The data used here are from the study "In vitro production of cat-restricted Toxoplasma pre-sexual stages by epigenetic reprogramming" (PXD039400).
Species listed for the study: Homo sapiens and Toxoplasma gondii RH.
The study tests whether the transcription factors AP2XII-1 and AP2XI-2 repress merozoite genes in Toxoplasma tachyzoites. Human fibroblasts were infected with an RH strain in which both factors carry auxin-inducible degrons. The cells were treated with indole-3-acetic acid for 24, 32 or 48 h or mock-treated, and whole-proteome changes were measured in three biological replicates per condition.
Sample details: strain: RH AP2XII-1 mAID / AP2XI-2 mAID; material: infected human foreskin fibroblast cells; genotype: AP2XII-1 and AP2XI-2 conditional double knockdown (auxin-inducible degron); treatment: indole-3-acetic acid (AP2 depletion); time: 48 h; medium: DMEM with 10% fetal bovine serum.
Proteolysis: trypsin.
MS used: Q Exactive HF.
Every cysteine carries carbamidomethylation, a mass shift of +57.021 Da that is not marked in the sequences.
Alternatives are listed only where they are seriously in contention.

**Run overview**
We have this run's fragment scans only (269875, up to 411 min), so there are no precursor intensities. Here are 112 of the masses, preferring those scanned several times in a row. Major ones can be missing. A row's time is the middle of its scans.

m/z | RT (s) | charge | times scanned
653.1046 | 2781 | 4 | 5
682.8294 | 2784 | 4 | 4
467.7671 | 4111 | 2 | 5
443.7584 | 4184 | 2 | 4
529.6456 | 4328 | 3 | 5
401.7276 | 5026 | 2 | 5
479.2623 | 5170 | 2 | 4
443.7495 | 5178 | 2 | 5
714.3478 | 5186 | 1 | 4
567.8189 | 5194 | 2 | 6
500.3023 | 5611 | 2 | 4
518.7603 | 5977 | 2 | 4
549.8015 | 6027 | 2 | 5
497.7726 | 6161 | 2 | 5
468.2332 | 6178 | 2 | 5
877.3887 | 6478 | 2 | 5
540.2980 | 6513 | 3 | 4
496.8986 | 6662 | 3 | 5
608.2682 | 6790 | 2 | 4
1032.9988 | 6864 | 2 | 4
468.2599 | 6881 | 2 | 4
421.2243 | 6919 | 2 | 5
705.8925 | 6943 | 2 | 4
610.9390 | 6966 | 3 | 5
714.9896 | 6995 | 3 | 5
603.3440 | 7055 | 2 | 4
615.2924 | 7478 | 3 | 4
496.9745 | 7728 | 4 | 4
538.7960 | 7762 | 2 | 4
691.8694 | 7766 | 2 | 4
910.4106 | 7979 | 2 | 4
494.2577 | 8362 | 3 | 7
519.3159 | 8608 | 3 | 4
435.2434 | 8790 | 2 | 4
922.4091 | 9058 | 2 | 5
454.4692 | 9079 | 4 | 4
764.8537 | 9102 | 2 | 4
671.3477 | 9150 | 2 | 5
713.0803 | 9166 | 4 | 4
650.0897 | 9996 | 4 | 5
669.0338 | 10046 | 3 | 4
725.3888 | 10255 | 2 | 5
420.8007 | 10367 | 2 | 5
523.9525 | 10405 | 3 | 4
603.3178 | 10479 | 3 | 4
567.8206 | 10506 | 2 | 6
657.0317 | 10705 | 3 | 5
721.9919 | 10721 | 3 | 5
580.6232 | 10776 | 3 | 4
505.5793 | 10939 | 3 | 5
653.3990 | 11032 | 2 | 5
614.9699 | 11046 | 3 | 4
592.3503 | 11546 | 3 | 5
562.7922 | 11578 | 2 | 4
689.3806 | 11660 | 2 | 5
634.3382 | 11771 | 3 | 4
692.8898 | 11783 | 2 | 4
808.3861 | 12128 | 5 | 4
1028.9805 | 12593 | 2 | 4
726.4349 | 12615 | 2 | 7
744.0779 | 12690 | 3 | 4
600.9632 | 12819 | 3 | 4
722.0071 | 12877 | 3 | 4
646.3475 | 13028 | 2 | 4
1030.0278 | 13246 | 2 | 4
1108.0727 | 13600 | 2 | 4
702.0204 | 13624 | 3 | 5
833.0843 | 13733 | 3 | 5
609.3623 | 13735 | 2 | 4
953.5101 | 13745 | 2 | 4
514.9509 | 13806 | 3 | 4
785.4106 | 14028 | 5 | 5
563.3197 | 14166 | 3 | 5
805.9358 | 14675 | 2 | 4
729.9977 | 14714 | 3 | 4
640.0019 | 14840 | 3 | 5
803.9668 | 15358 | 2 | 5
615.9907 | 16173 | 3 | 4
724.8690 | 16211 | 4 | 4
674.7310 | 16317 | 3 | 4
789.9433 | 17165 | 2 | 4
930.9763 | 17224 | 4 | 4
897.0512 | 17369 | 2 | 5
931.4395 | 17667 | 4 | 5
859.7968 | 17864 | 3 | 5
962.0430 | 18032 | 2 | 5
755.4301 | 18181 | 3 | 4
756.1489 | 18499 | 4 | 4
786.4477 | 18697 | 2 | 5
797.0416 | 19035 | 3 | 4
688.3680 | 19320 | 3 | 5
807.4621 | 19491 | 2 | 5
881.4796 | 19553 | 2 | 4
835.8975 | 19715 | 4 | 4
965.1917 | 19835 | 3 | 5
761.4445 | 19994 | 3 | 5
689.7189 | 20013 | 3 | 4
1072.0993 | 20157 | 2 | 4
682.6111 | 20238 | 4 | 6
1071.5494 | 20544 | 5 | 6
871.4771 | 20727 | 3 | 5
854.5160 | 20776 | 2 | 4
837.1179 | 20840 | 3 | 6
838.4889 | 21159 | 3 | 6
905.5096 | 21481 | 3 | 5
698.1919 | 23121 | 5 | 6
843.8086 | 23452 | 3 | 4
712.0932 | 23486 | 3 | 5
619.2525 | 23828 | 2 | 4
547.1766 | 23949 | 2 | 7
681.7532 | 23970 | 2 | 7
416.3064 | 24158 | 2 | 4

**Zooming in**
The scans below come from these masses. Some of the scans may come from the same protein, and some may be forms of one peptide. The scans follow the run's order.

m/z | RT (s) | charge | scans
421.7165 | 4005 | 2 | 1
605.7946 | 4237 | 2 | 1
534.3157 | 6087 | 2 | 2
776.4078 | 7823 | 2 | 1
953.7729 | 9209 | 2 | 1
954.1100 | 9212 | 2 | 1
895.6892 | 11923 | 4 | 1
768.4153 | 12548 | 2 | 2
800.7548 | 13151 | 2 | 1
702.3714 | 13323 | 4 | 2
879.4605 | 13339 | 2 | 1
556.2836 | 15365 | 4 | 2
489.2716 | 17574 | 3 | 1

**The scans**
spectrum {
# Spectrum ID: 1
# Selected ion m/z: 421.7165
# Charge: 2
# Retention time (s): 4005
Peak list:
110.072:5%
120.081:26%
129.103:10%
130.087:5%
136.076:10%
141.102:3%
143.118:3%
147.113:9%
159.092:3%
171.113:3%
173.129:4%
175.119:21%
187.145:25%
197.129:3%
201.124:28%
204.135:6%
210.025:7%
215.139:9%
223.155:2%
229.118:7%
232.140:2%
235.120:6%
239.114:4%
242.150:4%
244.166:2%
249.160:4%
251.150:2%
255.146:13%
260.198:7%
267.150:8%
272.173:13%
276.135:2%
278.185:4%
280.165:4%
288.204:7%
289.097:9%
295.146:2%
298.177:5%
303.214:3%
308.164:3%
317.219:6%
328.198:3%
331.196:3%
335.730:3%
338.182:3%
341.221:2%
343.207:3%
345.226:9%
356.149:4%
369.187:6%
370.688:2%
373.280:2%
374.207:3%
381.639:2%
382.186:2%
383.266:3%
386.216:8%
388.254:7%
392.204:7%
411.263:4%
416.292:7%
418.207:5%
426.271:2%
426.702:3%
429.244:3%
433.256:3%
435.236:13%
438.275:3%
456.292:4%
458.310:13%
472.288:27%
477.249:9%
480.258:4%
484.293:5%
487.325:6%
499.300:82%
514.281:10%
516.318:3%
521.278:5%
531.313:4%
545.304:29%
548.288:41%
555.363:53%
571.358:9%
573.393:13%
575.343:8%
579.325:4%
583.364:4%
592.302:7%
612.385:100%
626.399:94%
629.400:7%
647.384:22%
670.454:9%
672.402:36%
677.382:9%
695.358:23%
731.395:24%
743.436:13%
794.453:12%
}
Explained peaks: 147.113 is y_1, 260.198 is y_2, 477.249 is y_4, 548.288 is y_5, 695.358 is y_6, 295.146 is b_2, 129.103 is y_1-H2O, 130.087 is y_1-NH3, 267.150 is a_2, 120.081 is F immonium
Suggested sequence: FFAGCLK - probable, 90%
From: SAG-related sequence SRS36D (TGVEG_292280, V5BF07, Toxoplasma gondii)

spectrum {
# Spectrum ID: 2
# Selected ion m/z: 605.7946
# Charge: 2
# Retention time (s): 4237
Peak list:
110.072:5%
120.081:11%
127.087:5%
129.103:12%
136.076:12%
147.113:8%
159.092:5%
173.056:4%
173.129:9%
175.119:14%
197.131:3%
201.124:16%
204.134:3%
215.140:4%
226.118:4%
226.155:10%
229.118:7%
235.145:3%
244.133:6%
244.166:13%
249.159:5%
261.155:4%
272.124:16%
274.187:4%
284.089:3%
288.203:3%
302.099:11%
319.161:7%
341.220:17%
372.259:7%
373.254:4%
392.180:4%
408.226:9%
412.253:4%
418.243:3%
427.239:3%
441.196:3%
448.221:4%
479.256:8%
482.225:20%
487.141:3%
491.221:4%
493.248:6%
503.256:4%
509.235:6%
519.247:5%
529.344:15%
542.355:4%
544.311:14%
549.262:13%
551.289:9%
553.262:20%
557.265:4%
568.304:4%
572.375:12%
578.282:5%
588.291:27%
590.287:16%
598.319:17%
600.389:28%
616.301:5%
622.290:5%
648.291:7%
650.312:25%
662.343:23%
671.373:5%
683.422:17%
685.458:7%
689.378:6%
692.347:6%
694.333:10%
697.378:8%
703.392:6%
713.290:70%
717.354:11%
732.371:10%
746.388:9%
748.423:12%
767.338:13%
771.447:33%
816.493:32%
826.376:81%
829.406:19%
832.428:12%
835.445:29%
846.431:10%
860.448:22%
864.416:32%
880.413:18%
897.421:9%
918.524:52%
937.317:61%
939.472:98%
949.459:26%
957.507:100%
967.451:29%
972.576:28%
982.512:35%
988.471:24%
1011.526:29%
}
Explained peaks: 147.113 is y_1, 319.161 is y_3, 482.225 is y_4, 553.262 is y_5, 713.290 is y_6, 826.376 is y_7, 939.472 is y_8, 173.056 is b_2, 272.124 is b_3, 129.103 is y_1-H2O, 244.133 is a_3, 136.076 is Y immonium
Suggested sequence: DGVLICAYGDK - secure, 99%
From: SAG-related sequence SRS36D (TGVEG_292280, V5BF07, Toxoplasma gondii)

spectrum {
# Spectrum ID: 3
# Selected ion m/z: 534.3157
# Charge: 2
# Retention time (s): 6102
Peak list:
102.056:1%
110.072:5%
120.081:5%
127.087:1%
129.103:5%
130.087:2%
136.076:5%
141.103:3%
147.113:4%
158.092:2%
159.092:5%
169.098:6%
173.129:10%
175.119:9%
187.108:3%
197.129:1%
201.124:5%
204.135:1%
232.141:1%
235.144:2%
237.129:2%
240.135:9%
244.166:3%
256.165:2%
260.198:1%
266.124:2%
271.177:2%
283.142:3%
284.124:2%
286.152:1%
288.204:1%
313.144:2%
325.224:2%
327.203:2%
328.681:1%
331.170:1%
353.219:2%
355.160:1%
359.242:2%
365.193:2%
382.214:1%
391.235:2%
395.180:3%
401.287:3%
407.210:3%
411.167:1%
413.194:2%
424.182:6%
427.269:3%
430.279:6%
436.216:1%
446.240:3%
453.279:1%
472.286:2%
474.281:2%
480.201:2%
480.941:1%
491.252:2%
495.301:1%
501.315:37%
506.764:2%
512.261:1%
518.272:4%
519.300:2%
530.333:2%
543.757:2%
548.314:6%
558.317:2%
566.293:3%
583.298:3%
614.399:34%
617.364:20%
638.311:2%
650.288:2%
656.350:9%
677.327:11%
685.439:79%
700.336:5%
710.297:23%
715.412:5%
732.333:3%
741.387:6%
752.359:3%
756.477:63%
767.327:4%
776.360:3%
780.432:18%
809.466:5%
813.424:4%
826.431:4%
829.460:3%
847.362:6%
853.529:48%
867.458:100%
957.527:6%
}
Explained peaks: 175.119 is y_1, 359.242 is y_3, 430.279 is y_4, 501.315 is y_5, 614.399 is y_6, 685.439 is y_7, 756.477 is y_8, 853.529 is y_9, 427.269 is y_9²⁺, 158.092 is y_1-NH3, 436.216 is b_5-H2O, 187.108 is a_2, 141.103 is PA-CO internal, 169.098 is PA internal, 240.135 is PAA internal, 256.165 is AAI internal, 284.124 is DPA internal, 327.203 is AAIA internal, 353.219 is PAAI internal, 355.160 is DPAA internal
Suggested sequence: VDPAAIAAIAR - probable, 95%
From: Putative U1 snRNP-associated protein Usp106 (BN1205_071760, B9PLM3, Toxoplasma gondii)

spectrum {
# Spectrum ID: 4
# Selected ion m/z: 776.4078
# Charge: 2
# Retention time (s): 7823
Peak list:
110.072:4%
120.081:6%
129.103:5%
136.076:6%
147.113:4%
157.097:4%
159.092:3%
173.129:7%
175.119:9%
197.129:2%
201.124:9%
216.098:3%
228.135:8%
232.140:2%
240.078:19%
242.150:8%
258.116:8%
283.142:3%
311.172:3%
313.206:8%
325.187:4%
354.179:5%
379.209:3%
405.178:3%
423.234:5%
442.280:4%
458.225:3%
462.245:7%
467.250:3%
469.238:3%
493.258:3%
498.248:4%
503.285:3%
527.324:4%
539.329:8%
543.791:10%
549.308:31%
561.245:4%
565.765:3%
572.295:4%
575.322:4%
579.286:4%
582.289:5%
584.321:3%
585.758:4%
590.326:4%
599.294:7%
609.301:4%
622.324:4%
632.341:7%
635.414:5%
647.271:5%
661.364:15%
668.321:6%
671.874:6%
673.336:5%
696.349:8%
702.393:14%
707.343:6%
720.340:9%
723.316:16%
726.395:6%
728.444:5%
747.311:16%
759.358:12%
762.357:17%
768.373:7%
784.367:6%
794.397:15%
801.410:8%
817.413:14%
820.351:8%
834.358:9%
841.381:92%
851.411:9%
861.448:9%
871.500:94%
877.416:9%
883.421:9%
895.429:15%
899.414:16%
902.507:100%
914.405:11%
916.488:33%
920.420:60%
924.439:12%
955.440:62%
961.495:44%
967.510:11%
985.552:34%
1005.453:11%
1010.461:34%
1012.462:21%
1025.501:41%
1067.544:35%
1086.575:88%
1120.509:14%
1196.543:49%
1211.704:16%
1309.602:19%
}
Explained peaks: 147.113 is y_1, 549.308 is y_5, 696.349 is y_6, 924.439 is y_8, 1025.501 is y_9, 201.124 is b_2, 527.324 is b_5, 129.103 is y_1-H2O, 632.341 is y_6-CH4SO, 173.129 is a_2, 120.081 is F immonium
Suggested sequence: TVVNLTEVM[Oxidation]PSFAK - probable, 90%
From: SAG-related sequence SRS36D (TGVEG_292280, V5BF07, Toxoplasma gondii)

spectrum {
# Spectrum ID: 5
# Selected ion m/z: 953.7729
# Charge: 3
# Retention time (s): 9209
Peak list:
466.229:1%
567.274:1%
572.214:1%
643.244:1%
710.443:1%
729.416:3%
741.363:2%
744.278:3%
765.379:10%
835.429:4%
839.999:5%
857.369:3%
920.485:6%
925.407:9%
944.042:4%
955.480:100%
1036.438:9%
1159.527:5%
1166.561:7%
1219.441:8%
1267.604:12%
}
Explained peaks: 466.229 is y_4, 567.274 is y_5, 765.379 is y_7, 925.407 is y_8, 1166.561 is y_10, 1267.604 is y_11, 1036.438 is y_9-NH3, 643.244 is b_7-H2O, 744.278 is b_8-H2O, 857.369 is b_9-H2O
Suggested sequence: DGQSDSATLSESINSVTIQCPTTGDFK with an M+1 precursor - uncertain, 50% or DGQSDSATLSESIN[Deamidated]SVTIQCPTTGDFK - outside chance, 10% or other - uncertain, 40%
A deamidated peptide is hard to tell from a heavier isotope of the unmodified one.
From: SAG-related sequence SRS36D (TGVEG_292280, V5BF07, Toxoplasma gondii), if the peptide is right

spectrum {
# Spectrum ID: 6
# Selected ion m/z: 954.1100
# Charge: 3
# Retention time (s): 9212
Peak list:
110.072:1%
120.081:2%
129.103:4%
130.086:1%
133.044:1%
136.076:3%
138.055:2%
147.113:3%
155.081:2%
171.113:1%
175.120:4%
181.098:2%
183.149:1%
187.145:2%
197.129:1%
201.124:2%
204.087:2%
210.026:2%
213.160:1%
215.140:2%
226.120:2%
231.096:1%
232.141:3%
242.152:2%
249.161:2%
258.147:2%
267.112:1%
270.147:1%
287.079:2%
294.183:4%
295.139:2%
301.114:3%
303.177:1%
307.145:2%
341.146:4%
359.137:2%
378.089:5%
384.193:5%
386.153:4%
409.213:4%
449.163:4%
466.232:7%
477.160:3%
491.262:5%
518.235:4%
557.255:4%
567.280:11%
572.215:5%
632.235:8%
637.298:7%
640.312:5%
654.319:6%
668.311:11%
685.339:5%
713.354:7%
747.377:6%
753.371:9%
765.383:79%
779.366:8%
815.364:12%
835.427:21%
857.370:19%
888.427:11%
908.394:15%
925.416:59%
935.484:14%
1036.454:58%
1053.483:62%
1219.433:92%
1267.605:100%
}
Explained peaks: 147.113 is y_1, 294.183 is y_2, 409.213 is y_3, 466.232 is y_4, 567.280 is y_5, 765.383 is y_7, 925.416 is y_8, 1053.483 is y_9, 1267.605 is y_11, 301.114 is b_3, 129.103 is y_1-H2O, 130.086 is y_1-NH3, 747.377 is y_7-H2O, 908.394 is y_8-NH3, 1036.454 is y_9-NH3, 518.235 is y_9-H2O²⁺, 857.370 is b_9-H2O, 187.145 is TL-CO internal, 197.129 is TL-H2O internal, 201.124 is LS internal, 215.140 is TL internal, 242.152 is IQ internal, 386.153 is QCP internal, 120.081 is F immonium, 133.044 is C(cam) immonium
Suggested sequence: DGQSDSATLSESINSVTIQCPTTGDFK with an M+2 precursor - probable, 85% or other - outside chance, 15%
From: SAG-related sequence SRS36D (TGVEG_292280, V5BF07, Toxoplasma gondii)

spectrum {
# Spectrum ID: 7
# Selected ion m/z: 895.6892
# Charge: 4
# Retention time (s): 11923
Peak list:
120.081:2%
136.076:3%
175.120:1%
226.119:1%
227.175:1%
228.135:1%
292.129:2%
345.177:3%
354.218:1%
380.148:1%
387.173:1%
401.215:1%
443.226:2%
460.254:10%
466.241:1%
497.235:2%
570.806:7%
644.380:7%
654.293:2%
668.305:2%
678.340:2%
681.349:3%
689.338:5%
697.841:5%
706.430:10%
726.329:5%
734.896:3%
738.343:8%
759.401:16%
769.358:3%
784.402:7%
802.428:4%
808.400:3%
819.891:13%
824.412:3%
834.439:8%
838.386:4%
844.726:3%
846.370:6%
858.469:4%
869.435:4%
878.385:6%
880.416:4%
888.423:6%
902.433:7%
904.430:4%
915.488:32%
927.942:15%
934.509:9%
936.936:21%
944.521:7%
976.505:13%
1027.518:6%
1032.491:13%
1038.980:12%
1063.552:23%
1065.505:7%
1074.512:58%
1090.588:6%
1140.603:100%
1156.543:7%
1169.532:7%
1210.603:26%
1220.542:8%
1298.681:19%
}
Explained peaks: 175.120 is y_1, 460.254 is y_4, 644.380 is y_6, 759.401 is y_7, 858.469 is y_8, 915.488 is y_9, 1140.603 is y_11, 570.806 is y_11²⁺, 345.177 is b_3, 824.412 is b_7, 697.841 is b_12²⁺, 819.891 is b_14²⁺, 936.936 is b_16²⁺, 1038.980 is b_18²⁺, 1074.512 is b_19²⁺, 443.226 is y_4-NH3, 888.423 is y_17-H2O²⁺, 1065.505 is b_9-NH3, 927.942 is b_16-H2O²⁺, 226.119 is PQ internal, 292.129 is YQ internal, 497.235 is PQGVD internal, 738.343 is PPEREE internal, 120.081 is F immonium, 136.076 is Y immonium
Suggested sequence: KTDPPEREEPQSPFFSFGAYQPQGVDAIPSTR with an M+1 precursor - probable, 85% or other - outside chance, 15%
From: non-specific serine/threonine protein kinase (BN1205_020930, A0A0F7UXZ4, Toxoplasma gondii)

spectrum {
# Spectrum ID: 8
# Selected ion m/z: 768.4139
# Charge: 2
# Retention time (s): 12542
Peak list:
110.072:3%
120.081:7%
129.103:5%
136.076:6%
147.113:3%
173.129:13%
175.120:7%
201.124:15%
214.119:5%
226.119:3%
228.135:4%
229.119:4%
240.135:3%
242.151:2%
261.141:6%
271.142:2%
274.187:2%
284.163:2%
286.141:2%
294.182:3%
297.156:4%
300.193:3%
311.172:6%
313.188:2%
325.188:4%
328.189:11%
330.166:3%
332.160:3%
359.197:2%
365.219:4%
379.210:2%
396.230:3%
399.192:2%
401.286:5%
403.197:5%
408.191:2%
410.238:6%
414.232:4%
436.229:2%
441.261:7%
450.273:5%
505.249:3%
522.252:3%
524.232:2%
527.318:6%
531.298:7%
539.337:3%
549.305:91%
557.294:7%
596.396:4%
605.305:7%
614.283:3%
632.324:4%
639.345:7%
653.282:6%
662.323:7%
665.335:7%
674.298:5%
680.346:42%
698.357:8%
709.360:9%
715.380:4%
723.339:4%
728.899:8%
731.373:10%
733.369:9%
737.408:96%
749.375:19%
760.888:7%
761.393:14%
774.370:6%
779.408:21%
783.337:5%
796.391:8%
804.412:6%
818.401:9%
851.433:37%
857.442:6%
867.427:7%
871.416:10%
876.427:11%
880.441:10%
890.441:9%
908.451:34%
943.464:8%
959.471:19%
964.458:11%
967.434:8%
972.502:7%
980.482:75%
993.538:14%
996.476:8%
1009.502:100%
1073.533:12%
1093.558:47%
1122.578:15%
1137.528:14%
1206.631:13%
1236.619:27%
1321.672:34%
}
Against scan 4, the neutral mass is about 15.99 Da lighter. Recurring here: that scan's b_2, b_5, y_1 and y_5. Shifted by that mass: that scan's y_6 to 680.346, y_8 to 908.451, y_9 to 1009.502.
Explained peaks: 147.113 is y_1, 365.219 is y_3, 549.305 is y_5, 680.346 is y_6, 779.408 is y_7, 908.451 is y_8, 1009.502 is y_9, 505.249 is y_9²⁺, 1122.578 is y_10, 1236.619 is y_11, 201.124 is b_2, 300.193 is b_3, 414.232 is b_4, 527.318 is b_5, 129.103 is y_1-H2O, 531.298 is y_5-H2O, 662.323 is y_6-H2O, 761.393 is y_7-H2O, 890.441 is y_8-H2O, 709.360 is y_13-NH3²⁺, 396.230 is b_4-H2O, 173.129 is a_2, 313.188 is VVN internal, 330.166 is TEV internal, 332.160 is PSF internal, 403.197 is PSFA internal, 120.081 is F immonium
Suggested sequence: TVVNLTEVMPSFAK - secure, 99%
From: SAG-related sequence SRS36D (TGVEG_292280, V5BF07, Toxoplasma gondii)
Probably mixed in: IVDLIETSINNFR, 2+, precursor 767.42. Ions: 175.120 is y_1, 328.189 is b_3, 436.229 is y_3, 851.433 is y_7, 980.482 is y_8, 1093.558 is y_9, 1321.672 is y_11

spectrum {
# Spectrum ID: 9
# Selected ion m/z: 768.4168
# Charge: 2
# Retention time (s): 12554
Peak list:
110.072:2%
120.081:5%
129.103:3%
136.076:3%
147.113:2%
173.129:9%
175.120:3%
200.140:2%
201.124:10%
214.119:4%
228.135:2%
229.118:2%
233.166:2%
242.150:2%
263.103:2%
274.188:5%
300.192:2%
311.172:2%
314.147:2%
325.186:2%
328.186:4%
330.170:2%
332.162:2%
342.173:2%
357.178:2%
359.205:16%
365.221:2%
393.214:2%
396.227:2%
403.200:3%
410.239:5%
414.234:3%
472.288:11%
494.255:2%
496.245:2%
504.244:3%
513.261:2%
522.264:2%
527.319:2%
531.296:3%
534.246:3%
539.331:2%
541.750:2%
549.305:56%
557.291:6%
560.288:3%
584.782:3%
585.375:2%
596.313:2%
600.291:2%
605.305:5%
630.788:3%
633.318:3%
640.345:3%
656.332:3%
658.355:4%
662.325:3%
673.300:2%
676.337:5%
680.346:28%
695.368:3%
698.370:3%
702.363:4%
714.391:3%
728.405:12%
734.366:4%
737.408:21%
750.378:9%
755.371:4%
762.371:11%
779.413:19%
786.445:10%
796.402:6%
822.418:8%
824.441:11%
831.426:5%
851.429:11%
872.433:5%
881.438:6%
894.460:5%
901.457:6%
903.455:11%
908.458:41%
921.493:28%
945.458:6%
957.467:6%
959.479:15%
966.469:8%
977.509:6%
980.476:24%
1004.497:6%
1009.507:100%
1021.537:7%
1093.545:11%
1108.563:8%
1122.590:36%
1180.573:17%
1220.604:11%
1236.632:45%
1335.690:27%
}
The same precursor as scan 8 and at about the same time. Shared peaks include that scan's y_3, y_5, y_6, y_7, y_8, y_9, y_10 and y_11.
Explained peaks: 147.113 is y_1, 365.221 is y_3, 549.305 is y_5, 680.346 is y_6, 779.413 is y_7, 908.458 is y_8, 1009.507 is y_9, 1122.590 is y_10, 1236.632 is y_11, 1335.690 is y_12, 201.124 is b_2, 300.192 is b_3, 414.234 is b_4, 527.319 is b_5, 129.103 is y_1-H2O, 200.140 is y_2-H2O, 531.296 is y_5-H2O, 496.245 is y_9-H2O²⁺, 396.227 is b_4-H2O, 173.129 is a_2, 214.119 is VN internal, 228.135 is NL internal, 229.118 is EV internal, 332.162 is PSF internal, 403.200 is PSFA internal, 120.081 is F immonium
Suggested sequence: TVVNLTEVMPSFAK - probable, 90%
From: SAG-related sequence SRS36D (TGVEG_292280, V5BF07, Toxoplasma gondii)

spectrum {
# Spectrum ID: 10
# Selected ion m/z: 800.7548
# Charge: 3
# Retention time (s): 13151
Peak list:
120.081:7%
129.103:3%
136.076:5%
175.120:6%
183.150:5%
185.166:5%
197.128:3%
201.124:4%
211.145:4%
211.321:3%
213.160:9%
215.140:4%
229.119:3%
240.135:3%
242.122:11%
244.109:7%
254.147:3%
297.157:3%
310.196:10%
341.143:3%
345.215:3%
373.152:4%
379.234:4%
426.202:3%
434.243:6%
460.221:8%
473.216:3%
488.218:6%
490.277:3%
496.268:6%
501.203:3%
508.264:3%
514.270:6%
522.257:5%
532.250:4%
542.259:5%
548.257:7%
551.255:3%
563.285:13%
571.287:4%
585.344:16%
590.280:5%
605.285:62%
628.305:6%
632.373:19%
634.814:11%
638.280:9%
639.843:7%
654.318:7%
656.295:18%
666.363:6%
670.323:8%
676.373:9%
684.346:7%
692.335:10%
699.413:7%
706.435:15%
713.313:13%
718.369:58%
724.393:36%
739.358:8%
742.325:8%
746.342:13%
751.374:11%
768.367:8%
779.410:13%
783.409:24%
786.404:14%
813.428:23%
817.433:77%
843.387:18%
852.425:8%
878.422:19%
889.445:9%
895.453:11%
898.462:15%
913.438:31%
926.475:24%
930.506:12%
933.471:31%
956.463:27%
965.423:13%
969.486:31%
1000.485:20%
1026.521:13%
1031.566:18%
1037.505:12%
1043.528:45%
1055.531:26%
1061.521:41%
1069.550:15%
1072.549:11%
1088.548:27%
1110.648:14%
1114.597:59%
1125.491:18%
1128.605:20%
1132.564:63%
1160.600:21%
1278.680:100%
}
Explained peaks: 175.120 is y_1, 548.257 is y_4, 605.285 is y_5, 718.369 is y_6, 817.433 is y_7, 930.506 is y_8, 1031.566 is y_9, 1160.600 is y_10, 895.453 is y_16²⁺, 213.160 is b_2, 185.166 is a_2, 120.081 is F immonium
Suggested sequence: LVIPEGGFPAQEETIVLGCNVR with an M+2 precursor - probable, 85% or other - outside chance, 15%
From: SAG-related sequence SRS36D (TGVEG_292280, V5BF07, Toxoplasma gondii)

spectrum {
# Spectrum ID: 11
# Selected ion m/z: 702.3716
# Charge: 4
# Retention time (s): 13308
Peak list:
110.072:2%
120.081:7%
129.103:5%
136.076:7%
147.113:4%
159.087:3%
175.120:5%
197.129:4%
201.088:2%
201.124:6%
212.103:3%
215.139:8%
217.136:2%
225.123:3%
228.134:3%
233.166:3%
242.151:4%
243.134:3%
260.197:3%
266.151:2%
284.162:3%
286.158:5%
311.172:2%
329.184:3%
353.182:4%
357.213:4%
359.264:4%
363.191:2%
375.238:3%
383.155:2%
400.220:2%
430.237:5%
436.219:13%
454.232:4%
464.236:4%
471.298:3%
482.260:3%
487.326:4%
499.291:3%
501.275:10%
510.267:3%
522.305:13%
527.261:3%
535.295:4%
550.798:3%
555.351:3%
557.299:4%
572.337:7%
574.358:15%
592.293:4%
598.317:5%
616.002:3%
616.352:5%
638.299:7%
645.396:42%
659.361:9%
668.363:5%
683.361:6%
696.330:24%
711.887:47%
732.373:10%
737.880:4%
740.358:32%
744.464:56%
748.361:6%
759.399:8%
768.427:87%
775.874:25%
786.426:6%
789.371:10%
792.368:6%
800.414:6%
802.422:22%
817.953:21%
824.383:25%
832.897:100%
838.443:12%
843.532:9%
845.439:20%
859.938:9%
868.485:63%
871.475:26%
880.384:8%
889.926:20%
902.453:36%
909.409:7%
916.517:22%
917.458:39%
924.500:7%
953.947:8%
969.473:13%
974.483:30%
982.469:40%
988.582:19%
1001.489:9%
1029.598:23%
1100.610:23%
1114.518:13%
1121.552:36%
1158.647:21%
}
Explained peaks: 147.113 is y_1, 487.326 is y_4, 574.358 is y_5, 645.396 is y_6, 744.464 is y_7, 843.532 is y_8, 1029.598 is y_10, 555.351 is b_5, 740.358 is b_14²⁺, 775.874 is b_15²⁺, 832.897 is b_16²⁺, 982.469 is b_19²⁺, 129.103 is y_1-H2O, 357.213 is y_3-NH3, 696.330 is b_13-NH3²⁺, 824.383 is b_16-NH3²⁺, 311.172 is SLQ-H2O internal, 329.184 is SLQ internal, 400.220 is ASLQ internal, 110.072 is H immonium
Suggested sequence: KVDVLTEQGDHDAAANLGEVVASLQVK - probable, 90%
From: Putative U1 snRNP-associated protein Usp106 (BN1205_071760, B9PLM3, Toxoplasma gondii)

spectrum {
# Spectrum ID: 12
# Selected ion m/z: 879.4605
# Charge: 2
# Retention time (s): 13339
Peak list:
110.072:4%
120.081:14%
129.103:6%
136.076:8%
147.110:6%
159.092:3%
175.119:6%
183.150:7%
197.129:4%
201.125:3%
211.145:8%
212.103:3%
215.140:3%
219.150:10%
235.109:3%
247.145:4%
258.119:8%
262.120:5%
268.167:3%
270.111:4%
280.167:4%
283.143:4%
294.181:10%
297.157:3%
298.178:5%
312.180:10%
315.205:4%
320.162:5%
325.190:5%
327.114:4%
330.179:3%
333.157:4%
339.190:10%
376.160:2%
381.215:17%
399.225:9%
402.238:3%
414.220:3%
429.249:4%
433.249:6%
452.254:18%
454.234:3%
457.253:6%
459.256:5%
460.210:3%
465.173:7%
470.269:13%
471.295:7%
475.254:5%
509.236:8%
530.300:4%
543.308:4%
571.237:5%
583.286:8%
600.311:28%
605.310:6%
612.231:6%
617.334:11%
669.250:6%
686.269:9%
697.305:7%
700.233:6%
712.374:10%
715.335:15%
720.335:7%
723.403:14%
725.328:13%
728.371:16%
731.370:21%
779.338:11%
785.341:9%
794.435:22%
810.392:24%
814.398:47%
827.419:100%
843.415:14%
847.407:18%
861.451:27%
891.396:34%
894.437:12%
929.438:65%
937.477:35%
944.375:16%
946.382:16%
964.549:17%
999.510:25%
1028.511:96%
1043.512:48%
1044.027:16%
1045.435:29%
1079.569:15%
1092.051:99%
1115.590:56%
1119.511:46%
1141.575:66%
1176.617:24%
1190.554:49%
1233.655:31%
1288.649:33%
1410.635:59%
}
Explained peaks: 147.110 is y_1, 315.205 is y_3, 429.249 is y_4, 600.311 is y_6, 715.335 is y_7, 814.398 is y_8, 929.438 is y_9, 1028.511 is y_10, 1141.575 is y_11, 1288.649 is y_12, 298.178 is b_3, 399.225 is b_4, 470.269 is b_5, 617.334 is b_6, 129.103 is y_1-H2O, 583.286 is y_6-NH3, 827.419 is y_16-NH3²⁺, 280.167 is b_3-H2O, 381.215 is b_4-H2O, 452.254 is b_5-H2O, 283.143 is NAP internal, 320.162 is TAF internal, 433.249 is ITAF internal, 475.254 is FLVD internal, 530.300 is PITAF internal, 120.081 is F immonium
Suggested sequence: SPITAFLVDVDGNNAPK - secure, 99%
From: SAG-related sequence SRS36D (TGVEG_292280, V5BF07, Toxoplasma gondii)

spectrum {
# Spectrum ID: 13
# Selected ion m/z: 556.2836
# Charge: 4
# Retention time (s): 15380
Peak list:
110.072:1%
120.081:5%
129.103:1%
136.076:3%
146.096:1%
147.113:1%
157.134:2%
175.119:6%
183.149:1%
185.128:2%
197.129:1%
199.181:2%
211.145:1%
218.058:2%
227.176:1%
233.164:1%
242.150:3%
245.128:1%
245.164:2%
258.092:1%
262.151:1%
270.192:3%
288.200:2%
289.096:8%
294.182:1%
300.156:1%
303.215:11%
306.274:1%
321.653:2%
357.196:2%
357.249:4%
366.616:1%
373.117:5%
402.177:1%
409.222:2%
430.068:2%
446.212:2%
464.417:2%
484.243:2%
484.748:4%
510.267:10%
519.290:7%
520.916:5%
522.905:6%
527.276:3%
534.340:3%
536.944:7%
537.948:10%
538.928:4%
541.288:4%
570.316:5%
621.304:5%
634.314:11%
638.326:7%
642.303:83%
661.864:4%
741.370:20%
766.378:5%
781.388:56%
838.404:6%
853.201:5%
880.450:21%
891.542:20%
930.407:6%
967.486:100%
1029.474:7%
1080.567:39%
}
Explained peaks: 175.119 is y_1, 303.215 is y_2, 519.290 is y_4, 634.314 is y_5, 781.388 is y_6, 880.450 is y_7, 967.486 is y_8, 484.243 is y_8²⁺, 1080.567 is y_9, 270.192 is b_2, 527.276 is b_4, 642.303 is b_5, 321.653 is b_5²⁺, 741.370 is b_6, 1029.474 is b_9, 157.134 is AL-CO internal, 185.128 is AL internal, 199.181 is LL-CO internal, 218.058 is CG internal, 227.176 is LL internal, 242.150 is GAL internal, 258.092 is PC internal, 289.096 is CGA internal, 373.117 is PCD internal, 120.081 is F immonium
Suggested sequence: LRPCDVCGALLSVFDTDKR - secure, 99%
From: Putative U1 snRNP-associated protein Usp106 (BN1205_071760, B9PLM3, Toxoplasma gondii)

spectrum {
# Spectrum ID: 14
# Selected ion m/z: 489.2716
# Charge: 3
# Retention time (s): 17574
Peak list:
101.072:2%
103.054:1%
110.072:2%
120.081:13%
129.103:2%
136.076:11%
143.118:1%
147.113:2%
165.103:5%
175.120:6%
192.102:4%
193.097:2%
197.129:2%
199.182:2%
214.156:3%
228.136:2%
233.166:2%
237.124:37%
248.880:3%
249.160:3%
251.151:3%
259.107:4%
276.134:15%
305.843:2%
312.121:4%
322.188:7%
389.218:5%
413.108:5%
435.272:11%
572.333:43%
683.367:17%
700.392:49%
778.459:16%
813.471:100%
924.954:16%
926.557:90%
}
Explained peaks: 175.120 is y_1, 322.188 is y_2, 435.272 is y_3, 572.333 is y_4, 700.392 is y_5, 813.471 is y_6, 926.557 is y_7, 683.367 is y_5-NH3, 237.124 is a_2, 251.151 is HL internal, 276.134 is FQ internal, 389.218 is FQI internal, 101.072 is Q immonium, 110.072 is H immonium, 120.081 is F immonium, 136.076 is Y immonium
Suggested sequence: TYFQILQHLFR - secure, 99%
From: non-specific serine/threonine protein kinase (BN1205_020930, A0A0F7UXZ4, Toxoplasma gondii)

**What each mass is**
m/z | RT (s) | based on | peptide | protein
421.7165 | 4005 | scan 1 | FFAGCLK | SAG-related sequence SRS36D (V5BF07)
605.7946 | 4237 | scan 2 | DGVLICAYGDK | SAG-related sequence SRS36D (V5BF07)
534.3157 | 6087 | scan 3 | VDPAAIAAIAR | Putative U1 snRNP-associated protein Usp106 (B9PLM3)
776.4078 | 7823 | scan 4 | TVVNLTEVM[Oxidation]PSFAK | SAG-related sequence SRS36D (V5BF07)
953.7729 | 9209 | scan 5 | DGQSDSATLSESINSVTIQCPTTGDFK with an M+1 precursor (uncertain) | SAG-related sequence SRS36D (V5BF07), if the peptide is right
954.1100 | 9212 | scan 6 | DGQSDSATLSESINSVTIQCPTTGDFK with an M+2 precursor | SAG-related sequence SRS36D (V5BF07)
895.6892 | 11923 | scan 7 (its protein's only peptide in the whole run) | KTDPPEREEPQSPFFSFGAYQPQGVDAIPSTR with an M+1 precursor | non-specific serine/threonine protein kinase (A0A0F7UXZ4) (rests on one peptide)
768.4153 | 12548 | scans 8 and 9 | TVVNLTEVMPSFAK | SAG-related sequence SRS36D (V5BF07)
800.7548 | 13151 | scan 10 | LVIPEGGFPAQEETIVLGCNVR with an M+2 precursor | SAG-related sequence SRS36D (V5BF07)
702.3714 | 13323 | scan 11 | KVDVLTEQGDHDAAANLGEVVASLQVK | Putative U1 snRNP-associated protein Usp106 (B9PLM3)
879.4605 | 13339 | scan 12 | SPITAFLVDVDGNNAPK | SAG-related sequence SRS36D (V5BF07)
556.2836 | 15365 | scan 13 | LRPCDVCGALLSVFDTDKR | Putative U1 snRNP-associated protein Usp106 (B9PLM3)
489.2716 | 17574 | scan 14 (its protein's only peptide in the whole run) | TYFQILQHLFR | non-specific serine/threonine protein kinase (A0A0F7UXZ4) (rests on one peptide)

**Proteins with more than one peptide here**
- Scans 1, 2, 4, 6, 8, 9, 10 and 12: 6 peptides of SAG-related sequence SRS36D (TGVEG_292280, V5BF07, Toxoplasma gondii). These scans cover residues 66-92, 124-140, 167-173, 201-211, 260-273 and 288-309 of its 367 residues. Scan 5 may belong here too.
- Scans 3, 11 and 13: 3 peptides of Putative U1 snRNP-associated protein Usp106 (BN1205_071760, B9PLM3, Toxoplasma gondii). These scans cover residues 141-167, 183-201 and 267-277 of its 394 residues.
- Scans 7 and 14: 2 peptides of non-specific serine/threonine protein kinase (BN1205_020930, A0A0F7UXZ4, Toxoplasma gondii). These scans cover residues 197-207 and 342-373 of its 794 residues.